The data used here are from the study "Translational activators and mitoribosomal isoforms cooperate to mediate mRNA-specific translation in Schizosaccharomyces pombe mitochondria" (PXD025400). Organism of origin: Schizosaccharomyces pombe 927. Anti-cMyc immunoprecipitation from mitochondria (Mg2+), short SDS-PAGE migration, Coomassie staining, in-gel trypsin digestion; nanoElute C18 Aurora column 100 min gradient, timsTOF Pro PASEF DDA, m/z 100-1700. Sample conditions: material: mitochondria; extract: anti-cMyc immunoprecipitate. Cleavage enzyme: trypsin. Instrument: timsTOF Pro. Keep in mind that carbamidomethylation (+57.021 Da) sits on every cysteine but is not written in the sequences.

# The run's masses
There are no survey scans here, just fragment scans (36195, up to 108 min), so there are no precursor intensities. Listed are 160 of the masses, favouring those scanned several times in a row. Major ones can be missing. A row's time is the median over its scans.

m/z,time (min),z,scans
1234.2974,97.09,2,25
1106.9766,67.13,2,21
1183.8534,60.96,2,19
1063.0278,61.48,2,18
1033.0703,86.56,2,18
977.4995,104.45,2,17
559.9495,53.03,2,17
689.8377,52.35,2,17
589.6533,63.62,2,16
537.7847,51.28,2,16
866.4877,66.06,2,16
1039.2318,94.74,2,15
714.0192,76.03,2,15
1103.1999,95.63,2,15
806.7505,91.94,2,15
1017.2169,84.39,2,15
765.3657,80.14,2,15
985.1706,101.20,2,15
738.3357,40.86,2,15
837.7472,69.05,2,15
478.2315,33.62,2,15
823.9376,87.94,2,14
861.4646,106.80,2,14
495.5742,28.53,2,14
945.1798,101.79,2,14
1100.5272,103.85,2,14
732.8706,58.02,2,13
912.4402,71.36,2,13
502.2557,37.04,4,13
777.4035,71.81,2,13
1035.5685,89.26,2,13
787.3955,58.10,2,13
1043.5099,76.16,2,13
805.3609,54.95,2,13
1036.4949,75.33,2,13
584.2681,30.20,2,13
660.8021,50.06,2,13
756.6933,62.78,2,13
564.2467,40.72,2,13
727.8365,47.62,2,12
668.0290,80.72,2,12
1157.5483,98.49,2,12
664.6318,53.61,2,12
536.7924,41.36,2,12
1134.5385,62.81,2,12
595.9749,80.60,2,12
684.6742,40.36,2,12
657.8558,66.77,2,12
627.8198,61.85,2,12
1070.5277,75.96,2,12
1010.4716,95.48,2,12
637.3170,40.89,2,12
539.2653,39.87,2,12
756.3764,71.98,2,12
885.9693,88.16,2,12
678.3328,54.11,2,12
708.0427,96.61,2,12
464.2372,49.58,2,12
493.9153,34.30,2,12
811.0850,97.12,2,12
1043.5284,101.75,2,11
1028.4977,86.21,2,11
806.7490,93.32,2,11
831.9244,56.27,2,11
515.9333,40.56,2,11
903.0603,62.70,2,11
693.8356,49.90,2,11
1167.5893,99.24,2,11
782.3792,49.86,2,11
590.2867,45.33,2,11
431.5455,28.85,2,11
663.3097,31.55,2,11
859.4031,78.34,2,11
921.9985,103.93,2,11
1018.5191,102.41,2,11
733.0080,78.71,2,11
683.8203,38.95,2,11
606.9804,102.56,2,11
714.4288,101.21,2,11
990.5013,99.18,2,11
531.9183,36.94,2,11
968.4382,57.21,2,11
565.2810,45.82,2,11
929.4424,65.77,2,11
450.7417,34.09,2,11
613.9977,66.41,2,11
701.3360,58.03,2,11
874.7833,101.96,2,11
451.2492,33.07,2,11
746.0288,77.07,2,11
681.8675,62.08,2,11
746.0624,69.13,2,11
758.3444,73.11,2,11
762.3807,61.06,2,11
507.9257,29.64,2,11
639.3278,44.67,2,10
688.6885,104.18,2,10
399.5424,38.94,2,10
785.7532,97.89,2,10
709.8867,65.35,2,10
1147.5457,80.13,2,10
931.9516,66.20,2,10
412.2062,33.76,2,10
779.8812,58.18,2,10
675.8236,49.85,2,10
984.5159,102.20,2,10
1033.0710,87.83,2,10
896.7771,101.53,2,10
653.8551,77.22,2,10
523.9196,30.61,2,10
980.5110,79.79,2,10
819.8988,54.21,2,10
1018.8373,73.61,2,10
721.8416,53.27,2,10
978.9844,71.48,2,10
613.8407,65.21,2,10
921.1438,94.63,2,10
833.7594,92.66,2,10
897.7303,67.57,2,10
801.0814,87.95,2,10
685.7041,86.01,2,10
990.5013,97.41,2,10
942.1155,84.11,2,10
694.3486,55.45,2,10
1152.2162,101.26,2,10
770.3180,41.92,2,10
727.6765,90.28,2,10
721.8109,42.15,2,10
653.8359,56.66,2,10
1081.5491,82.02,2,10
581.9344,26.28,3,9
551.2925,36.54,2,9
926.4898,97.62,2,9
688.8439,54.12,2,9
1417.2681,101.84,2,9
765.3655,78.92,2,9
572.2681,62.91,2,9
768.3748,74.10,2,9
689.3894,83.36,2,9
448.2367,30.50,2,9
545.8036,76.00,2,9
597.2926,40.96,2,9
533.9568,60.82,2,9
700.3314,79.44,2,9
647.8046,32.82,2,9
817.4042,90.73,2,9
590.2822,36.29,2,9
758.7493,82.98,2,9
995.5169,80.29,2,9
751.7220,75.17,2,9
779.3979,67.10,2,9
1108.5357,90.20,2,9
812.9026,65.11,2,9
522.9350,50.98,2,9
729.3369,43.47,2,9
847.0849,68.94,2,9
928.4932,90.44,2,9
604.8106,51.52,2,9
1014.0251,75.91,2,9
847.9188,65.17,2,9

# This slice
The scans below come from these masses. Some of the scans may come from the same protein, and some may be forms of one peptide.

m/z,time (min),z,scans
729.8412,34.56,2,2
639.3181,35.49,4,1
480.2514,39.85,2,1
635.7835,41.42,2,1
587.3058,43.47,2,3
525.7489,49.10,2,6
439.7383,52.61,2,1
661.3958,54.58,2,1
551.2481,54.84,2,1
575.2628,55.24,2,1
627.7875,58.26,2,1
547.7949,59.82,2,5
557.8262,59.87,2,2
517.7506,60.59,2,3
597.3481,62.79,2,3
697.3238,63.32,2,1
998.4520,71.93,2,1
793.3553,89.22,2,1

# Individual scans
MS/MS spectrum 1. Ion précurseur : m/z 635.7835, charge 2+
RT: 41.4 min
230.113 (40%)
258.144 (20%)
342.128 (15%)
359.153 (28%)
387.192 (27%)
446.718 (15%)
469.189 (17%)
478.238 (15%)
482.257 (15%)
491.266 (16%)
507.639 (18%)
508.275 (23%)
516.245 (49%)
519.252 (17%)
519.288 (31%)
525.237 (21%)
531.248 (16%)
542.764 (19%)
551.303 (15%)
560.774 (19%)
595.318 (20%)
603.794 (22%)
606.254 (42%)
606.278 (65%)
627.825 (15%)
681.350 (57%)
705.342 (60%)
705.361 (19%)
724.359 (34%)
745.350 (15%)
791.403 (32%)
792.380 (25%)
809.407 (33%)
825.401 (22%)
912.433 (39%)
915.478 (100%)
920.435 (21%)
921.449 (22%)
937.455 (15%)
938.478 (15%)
Fragment annotation:
681.35  y5
809.41  y6
937.46  y7
258.14  y2-H2O
387.19  y3-H2O
791.40  y6-H2O
792.38  y6-NH3
920.44  y7-NH3
Best hit: DAM(ox)QQYLEEK, high

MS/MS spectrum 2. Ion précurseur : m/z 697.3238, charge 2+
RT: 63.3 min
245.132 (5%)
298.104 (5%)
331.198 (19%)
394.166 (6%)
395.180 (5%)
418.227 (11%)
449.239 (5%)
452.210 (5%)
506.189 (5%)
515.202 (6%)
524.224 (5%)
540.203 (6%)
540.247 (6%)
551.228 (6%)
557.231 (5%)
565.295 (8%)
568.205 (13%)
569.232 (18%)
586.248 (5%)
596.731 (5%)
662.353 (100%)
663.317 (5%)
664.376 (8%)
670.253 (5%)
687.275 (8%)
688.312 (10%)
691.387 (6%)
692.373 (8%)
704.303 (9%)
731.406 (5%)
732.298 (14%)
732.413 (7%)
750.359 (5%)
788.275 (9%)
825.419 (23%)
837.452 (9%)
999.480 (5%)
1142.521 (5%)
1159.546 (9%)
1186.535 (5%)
Fragment annotation:
331.20  y3
418.23  y4
565.30  y5
662.35  y6
825.42  y7
1159.55  y10
569.23  b5
732.30  b6
1142.52  y10-NH3
551.23  b5-H2O
704.30  a6
688.31  precursor-H2O++
Best hit: FSGNYYPFSPSK, very high

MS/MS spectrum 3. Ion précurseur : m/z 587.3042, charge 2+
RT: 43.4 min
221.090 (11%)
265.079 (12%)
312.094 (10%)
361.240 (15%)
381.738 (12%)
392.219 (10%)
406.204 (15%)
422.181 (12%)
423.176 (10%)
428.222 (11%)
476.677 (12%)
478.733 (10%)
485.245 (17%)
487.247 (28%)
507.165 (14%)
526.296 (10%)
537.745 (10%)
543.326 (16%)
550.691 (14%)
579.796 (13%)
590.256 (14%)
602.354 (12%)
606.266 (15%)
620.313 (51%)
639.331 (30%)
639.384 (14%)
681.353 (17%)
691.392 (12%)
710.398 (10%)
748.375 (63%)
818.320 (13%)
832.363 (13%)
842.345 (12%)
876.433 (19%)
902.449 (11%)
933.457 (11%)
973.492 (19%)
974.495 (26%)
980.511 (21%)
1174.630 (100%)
Fragment annotation:
620.31  y5
748.38  y6
876.43  y7
973.49  y8
487.25  y8++
478.73  y8-NH3++
Best hit: LSPQQICTAR, high

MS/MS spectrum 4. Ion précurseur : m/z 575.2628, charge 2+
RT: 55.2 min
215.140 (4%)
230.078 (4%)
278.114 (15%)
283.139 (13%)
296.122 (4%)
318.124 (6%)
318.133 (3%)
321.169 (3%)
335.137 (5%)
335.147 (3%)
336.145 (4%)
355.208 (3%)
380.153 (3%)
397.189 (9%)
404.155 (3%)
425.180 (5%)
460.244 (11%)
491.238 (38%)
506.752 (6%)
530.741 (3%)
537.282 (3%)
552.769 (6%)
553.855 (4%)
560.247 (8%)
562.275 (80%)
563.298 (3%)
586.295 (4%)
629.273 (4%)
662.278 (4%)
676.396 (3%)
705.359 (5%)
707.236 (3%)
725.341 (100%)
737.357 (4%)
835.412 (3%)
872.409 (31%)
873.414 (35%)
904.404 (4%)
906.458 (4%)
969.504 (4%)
Fragment annotation:
335.15  y2
491.24  y4
562.28  y5
725.34  y6
872.41  y7
278.11  b3
425.18  b4
318.12  y2-NH3
397.19  a4
Best hit: GGYFYAGVCR, very high

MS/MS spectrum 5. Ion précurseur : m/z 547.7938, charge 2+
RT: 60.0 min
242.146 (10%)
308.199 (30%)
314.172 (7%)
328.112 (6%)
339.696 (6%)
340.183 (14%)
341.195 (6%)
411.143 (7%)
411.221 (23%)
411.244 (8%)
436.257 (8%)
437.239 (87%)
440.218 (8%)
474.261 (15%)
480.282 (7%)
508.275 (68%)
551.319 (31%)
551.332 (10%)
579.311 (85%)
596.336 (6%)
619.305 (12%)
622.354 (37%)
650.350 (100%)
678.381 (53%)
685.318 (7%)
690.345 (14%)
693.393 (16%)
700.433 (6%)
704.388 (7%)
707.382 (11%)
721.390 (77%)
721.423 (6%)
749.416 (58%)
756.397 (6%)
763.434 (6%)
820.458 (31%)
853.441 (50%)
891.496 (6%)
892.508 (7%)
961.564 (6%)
Fragment annotation:
756.40  y8
853.44  y9
242.15  b2
436.26  b4
678.38  b6
749.42  b7
820.46  b8
891.50  b9
721.42  a7
308.20  int(PPI)
314.17  int(IEA)
411.22  int(PIEA)
437.24  int(PPIE)
508.28  int(PPIEA)
579.31  int(PPIEAA)
892.51  b9 M+1
Best hit: IQPPIEAAAAN, very high

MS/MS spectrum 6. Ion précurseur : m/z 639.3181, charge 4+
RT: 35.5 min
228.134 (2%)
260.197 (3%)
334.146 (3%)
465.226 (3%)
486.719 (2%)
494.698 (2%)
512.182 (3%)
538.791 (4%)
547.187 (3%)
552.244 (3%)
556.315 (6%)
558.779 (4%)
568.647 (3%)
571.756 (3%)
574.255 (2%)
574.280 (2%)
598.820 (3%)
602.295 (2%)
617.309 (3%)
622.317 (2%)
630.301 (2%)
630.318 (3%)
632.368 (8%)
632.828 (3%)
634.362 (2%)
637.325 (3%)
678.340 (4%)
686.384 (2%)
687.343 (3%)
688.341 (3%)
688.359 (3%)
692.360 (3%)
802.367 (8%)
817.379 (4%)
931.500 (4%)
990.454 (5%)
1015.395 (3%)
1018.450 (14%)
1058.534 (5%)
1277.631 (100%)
Fragment annotation: none made
Best hit: not identified

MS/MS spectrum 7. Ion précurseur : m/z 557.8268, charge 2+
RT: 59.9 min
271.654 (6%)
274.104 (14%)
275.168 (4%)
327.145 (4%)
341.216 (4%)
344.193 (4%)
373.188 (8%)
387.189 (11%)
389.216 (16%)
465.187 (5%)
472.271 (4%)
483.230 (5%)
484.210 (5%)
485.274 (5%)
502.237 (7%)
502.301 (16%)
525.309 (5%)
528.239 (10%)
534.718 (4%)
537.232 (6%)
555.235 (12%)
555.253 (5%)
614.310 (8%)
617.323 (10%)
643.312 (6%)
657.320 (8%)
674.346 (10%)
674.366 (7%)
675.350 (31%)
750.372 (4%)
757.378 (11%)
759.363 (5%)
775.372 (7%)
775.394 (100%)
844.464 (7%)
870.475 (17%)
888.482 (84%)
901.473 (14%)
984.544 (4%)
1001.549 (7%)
Fragment annotation:
275.17  y3
389.22  y4
502.30  y5
617.32  y6
674.35  y7
775.39  y8
888.48  y9
1001.55  y10
485.27  y5-NH3
657.32  y7-NH3
757.38  y8-H2O
870.48  y9-H2O
984.54  y10-NH3
274.10  int(TGD)
387.19  int(ITGD)
Best hit: ILITGDLNAGK, very high

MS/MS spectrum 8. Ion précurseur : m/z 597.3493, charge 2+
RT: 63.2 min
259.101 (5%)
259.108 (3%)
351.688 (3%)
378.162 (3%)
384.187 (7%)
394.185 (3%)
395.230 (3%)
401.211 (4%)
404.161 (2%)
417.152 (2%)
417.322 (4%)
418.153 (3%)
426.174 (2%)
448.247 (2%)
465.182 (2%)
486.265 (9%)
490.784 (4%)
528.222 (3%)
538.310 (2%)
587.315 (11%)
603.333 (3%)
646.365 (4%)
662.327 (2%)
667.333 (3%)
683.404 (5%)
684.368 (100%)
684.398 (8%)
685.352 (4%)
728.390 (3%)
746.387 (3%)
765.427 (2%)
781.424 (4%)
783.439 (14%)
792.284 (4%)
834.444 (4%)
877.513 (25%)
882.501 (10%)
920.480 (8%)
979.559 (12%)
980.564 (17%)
Fragment annotation:
401.21  y3
587.32  y5
684.37  y6
783.44  y7
882.50  y8
979.56  y9
384.19  y3-NH3
667.33  y6-NH3
765.43  y7-H2O
538.31  y10-NH3++
Best hit: TIPVVPSVPER, very high

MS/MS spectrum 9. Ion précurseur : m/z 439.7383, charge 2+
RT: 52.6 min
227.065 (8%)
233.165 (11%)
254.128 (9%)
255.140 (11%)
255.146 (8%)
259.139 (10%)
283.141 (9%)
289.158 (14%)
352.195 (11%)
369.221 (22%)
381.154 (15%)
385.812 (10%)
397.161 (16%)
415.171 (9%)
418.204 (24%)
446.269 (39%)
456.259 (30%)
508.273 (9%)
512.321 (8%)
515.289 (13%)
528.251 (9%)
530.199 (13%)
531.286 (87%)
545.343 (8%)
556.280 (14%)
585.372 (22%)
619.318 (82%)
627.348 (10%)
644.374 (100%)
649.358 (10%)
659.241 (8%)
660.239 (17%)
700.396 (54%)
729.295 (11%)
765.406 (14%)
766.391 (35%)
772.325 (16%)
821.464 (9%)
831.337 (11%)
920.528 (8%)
Fragment annotation:
289.16  y2
418.20  y3
531.29  y4
644.37  y5
627.35  y5-NH3
Best hit: SFILENR, very high

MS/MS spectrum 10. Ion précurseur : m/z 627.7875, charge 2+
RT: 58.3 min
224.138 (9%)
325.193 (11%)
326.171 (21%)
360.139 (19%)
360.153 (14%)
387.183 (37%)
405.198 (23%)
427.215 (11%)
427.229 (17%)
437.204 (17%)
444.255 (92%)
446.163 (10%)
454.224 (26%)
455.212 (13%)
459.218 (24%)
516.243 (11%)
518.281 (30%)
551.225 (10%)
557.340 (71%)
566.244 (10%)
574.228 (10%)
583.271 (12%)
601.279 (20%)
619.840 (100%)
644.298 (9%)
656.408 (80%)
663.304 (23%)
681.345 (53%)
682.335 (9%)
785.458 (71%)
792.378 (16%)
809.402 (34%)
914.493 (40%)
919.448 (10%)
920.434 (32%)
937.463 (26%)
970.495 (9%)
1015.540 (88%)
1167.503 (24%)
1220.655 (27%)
Relative to scan 1, this peptide measures about 15.99 Da lighter. Recurring here: scan 1's y5, y6 and y7.
Fragment annotation:
405.20  y3
518.28  y4
681.35  y5
809.40  y6
937.46  y7
574.23  b5
387.18  y3-H2O
792.38  y6-NH3
919.45  y7-H2O
920.43  y7-NH3
551.23  int(MQQY)
Best hit: DAMQQYLEEK, very high

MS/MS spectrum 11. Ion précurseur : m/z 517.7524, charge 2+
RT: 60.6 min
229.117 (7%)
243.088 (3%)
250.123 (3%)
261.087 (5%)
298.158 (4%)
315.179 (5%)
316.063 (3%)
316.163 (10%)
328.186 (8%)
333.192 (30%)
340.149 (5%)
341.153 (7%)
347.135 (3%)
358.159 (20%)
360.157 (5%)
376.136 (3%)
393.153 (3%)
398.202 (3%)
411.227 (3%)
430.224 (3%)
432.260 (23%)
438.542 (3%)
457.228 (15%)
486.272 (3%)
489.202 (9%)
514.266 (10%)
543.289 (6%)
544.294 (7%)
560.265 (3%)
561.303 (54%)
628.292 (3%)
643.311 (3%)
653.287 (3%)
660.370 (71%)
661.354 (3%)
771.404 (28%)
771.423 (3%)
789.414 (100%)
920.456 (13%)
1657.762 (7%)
Fragment annotation:
333.19  y2
432.26  y3
561.30  y4
660.37  y5
789.41  y6
920.46  y7
315.18  y2-H2O
316.16  y2-NH3
543.29  y4-H2O
771.40  y6-H2O
229.12  int(EV)
328.19  int(VEV)
340.15  int(EVE-H2O)
358.16  int(EVE)
360.16  int(MEV)
457.23  int(EVEV)
489.20  int(MEVE)
514.27  int(VEVW)
Best hit: GGMEVEVWK, very high

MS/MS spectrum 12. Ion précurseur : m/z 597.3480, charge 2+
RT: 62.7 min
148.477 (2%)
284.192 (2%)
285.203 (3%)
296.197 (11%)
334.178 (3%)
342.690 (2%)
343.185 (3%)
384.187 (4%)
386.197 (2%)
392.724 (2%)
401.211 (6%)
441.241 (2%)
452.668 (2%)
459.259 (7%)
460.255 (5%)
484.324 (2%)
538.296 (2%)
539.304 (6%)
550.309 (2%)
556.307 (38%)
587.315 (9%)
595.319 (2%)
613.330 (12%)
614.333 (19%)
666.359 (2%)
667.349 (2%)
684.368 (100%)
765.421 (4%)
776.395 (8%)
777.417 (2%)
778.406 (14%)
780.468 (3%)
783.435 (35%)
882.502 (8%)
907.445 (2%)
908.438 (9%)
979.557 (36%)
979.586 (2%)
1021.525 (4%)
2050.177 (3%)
Same precursor as scan 8 and at about the same time. Recurring here: scan 8's y3, y5, y6, y7, y8 and y9.
Fragment annotation:
401.21  y3
587.32  y5
684.37  y6
342.69  y6++
783.44  y7
882.50  y8
979.56  y9
384.19  y3-NH3
666.36  y6-H2O
334.18  y6-NH3++
765.42  y7-H2O
296.20  int(PVV)
Best hit: TIPVVPSVPER, very high
Likely co-fragmented peptide: GILMYGPPGTGK, charge 2, m/z 595.81; its peaks: y5 459.26, y6 556.31, y7 613.33, y8 776.40

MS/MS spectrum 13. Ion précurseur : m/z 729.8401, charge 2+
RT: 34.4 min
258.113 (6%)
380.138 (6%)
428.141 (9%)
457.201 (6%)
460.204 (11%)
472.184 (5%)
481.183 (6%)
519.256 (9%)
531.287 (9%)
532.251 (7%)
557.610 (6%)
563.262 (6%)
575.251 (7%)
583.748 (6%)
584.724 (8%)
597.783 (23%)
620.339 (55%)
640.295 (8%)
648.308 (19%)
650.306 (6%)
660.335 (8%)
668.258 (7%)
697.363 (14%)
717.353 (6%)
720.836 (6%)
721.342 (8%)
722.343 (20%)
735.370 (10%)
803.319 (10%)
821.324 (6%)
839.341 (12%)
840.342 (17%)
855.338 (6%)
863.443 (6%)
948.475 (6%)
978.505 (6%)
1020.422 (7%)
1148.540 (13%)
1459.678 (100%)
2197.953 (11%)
Fragment annotation:
620.34  y5
735.37  y6
597.78  y10++
648.31  y11++
839.34  b7
717.35  y6-H2O
821.32  b7-H2O
720.84  precursor-H2O++
460.20  int(DTDK)
721.34  precursor-H2O++ M+1
Best hit: YTDTDKDPYNVK, high

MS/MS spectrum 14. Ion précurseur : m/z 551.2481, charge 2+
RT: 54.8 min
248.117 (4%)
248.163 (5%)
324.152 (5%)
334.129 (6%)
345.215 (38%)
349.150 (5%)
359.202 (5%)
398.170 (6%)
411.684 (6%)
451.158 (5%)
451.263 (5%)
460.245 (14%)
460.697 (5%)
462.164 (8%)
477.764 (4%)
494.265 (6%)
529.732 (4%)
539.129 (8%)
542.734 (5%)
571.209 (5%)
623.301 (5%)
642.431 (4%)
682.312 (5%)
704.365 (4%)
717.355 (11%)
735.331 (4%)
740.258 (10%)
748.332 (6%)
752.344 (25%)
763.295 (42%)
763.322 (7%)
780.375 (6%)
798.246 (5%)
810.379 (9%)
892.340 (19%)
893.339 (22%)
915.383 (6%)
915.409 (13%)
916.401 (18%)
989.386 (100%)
Fragment annotation:
248.16  y2
345.22  y3
460.25  y4
623.30  y5
752.34  y6
915.41  y7
735.33  y6-NH3
542.73  precursor-NH3++
Best hit: WYEYDPTK, very high

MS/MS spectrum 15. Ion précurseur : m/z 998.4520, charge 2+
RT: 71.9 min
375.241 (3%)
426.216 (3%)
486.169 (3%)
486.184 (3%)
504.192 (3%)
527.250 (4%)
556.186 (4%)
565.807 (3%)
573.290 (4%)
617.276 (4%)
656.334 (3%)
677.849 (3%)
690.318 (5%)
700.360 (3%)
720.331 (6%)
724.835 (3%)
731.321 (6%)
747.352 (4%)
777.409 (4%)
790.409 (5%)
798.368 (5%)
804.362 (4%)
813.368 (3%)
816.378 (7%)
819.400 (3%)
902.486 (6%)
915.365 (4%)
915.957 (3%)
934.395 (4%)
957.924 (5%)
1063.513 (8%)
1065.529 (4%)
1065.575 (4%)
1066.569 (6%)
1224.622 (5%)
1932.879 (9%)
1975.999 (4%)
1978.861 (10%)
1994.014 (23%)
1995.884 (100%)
Fragment annotation:
426.22  y3
573.29  y4
720.33  y5
819.40  y6
1063.51  y8
690.32  y11++
804.36  y13++
504.19  b5
617.28  b6
731.32  b7
486.18  b5-H2O
915.37  b9-H2O
1995.88  precursor
Best hit: SDVSDLNSDPFVM(ox)FNHR, very high

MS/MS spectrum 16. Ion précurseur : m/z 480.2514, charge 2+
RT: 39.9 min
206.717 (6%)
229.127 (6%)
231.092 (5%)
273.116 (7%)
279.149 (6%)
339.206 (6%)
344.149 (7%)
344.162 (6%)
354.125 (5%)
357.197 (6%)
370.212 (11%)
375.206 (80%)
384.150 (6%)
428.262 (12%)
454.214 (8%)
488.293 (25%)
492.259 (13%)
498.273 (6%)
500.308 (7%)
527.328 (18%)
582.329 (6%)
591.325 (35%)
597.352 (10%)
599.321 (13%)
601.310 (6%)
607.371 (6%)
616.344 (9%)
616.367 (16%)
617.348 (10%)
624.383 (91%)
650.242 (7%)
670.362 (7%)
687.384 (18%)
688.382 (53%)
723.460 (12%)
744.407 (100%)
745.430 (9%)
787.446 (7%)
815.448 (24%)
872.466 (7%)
Fragment annotation:
375.21  y3
488.29  y4
616.34  y5
687.38  y6
744.41  y7
815.45  y8
872.47  y9
273.12  b4
344.16  b5
357.20  y3-H2O
599.32  y5-NH3
670.36  y6-NH3
Best hit: SGAGAQLPMK, very high

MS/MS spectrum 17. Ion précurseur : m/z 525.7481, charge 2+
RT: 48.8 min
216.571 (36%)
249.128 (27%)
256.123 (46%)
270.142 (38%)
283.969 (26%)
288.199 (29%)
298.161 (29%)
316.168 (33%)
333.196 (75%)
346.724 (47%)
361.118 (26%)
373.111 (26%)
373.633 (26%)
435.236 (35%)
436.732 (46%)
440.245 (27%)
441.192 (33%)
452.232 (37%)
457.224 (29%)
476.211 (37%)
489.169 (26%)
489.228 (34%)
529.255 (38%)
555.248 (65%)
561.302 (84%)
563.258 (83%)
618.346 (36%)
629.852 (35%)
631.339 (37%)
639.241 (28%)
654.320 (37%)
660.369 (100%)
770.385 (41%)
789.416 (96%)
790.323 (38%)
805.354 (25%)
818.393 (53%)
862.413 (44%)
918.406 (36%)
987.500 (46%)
Against scan 11, the neutral mass is about 15.99 Da heavier. The peaks in common include scan 11's y2, y4, y5 and y6.
Fragment annotation:
333.20  y2
561.30  y4
660.37  y5
789.42  y6
316.17  y2-NH3
373.11  b4-H2O
Best hit: GGM(ox)EVEVWK, very high

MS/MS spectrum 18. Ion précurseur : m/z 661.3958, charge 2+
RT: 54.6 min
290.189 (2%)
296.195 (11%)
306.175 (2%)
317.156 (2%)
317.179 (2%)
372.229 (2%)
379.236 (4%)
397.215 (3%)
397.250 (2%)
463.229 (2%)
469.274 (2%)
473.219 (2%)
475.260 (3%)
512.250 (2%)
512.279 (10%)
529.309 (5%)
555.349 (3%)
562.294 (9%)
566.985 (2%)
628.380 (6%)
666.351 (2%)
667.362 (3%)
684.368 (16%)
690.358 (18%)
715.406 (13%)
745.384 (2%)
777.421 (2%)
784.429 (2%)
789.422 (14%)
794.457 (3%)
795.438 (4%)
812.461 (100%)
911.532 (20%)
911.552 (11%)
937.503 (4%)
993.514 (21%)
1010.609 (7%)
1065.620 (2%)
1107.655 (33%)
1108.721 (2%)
Relative to scan 8, this peptide measures about 128.09 Da heavier. Shifted by that mass: that scan's y3 to 529.31 (y4 here), y5 to 715.41 (y6 here), y6 to 812.46 (y7 here), y7 to 911.53 (y8 here), y8 to 1010.61 (y9 here).
Fragment annotation:
529.31  y4
628.38  y5
715.41  y6
812.46  y7
911.53  y8
1010.61  y9
1107.66  y10
512.28  y4-NH3
794.46  y7-H2O
795.44  y7-NH3
296.20  int(PVV)
Best hit: TIPVVPSVPERK, very high
Likely co-fragmented peptide: SELGFVQSQTAR, charge 2, m/z 661.84; its peaks: y4 475.26, y5 562.29, y6 690.36, y7 789.42, y9 993.51

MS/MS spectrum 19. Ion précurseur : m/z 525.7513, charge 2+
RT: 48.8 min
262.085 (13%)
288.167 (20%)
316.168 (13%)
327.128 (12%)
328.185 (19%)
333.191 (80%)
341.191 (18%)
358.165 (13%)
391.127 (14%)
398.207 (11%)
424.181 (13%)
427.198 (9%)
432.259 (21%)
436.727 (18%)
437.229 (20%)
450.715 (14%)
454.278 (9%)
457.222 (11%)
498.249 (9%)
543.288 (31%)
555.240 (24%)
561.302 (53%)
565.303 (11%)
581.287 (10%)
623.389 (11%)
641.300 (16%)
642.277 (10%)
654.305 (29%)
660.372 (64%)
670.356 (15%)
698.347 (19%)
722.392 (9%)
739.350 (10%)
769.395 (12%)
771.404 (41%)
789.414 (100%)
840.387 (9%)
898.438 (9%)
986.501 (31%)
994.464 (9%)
Same precursor as scan 17 and at about the same time. The peaks in common include scan 17's y2, y4, y5 and y6.
Fragment annotation:
333.19  y2
432.26  y3
561.30  y4
660.37  y5
789.41  y6
262.09  b3
391.13  b4
316.17  y2-NH3
543.29  y4-H2O
771.40  y6-H2O
327.13  b4-CH4SO
555.24  b6-CH4SO
654.31  b7-CH4SO
840.39  b8-CH4SO
328.19  int(VEV)
Best hit: GGM(ox)EVEVWK, very high

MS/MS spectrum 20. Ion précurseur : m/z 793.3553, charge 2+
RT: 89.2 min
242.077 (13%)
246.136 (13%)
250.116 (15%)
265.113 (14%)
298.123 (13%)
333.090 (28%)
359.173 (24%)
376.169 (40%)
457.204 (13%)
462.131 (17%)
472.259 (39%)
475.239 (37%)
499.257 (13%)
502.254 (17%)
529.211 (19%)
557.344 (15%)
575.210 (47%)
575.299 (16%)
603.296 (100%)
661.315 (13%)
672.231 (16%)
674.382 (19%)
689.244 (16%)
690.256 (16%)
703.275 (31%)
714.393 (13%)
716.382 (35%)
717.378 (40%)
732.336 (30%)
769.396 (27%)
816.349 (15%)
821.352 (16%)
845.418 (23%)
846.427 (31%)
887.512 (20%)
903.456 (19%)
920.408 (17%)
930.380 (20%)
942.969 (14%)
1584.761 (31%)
Fragment annotation:
376.17  b3
475.24  b4
603.30  b5
716.38  b6
845.42  b7
575.30  a5
359.17  int(MVQ)
472.26  int(MVQL)
Best hit: IMMVQLEGCDINY, high

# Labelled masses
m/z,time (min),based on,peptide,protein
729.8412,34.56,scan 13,YTDTDKDPYNVK,SPCC1281.06c
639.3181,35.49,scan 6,unknown,-
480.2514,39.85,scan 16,SGAGAQLPMK,SPCC1281.06c
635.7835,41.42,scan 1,DAM(ox)QQYLEEK,fzo1
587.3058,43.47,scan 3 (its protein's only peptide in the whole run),LSPQQICTAR,ssr4 (rests on one peptide)
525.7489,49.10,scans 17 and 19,GGM(ox)EVEVWK,SPCC1281.06c
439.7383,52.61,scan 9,SFILENR,fzo1
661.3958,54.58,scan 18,TIPVVPSVPERK,SPCC1281.06c
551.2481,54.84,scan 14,WYEYDPTK,SPCC1281.06c
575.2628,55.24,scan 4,GGYFYAGVCR,SPCC1281.06c
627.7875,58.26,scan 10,DAMQQYLEEK,fzo1
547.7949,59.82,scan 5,IQPPIEAAAAN,SPCC1281.06c
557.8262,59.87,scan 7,ILITGDLNAGK,fzo1
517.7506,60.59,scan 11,GGMEVEVWK,SPCC1281.06c
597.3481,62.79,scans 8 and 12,TIPVVPSVPER,SPCC1281.06c
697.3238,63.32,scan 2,FSGNYYPFSPSK,fzo1
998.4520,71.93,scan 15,SDVSDLNSDPFVM(ox)FNHR,SPCC1281.06c
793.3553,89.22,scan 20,IMMVQLEGCDINY,fzo1

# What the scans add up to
- Scans 1, 2, 7, 9, 10 and 20: 5 peptides of Transmembrane GTPase fzo1 (fzo1, Q9USY7). These scans cover residues 88-99, 157-167, 392-398, 509-518 and 746-758 of its 758 residues.
- Scans 4, 5, 8, 11, 12, 13, 14, 15, 16, 17, 18 and 19: 9 peptides of Probable acyl-CoA desaturase (SPCC1281.06c, O94523). These scans cover residues 28-39, 153-164, 187-203, 230-239, 300-307, 434-452 and 469-479 of its 479 residues.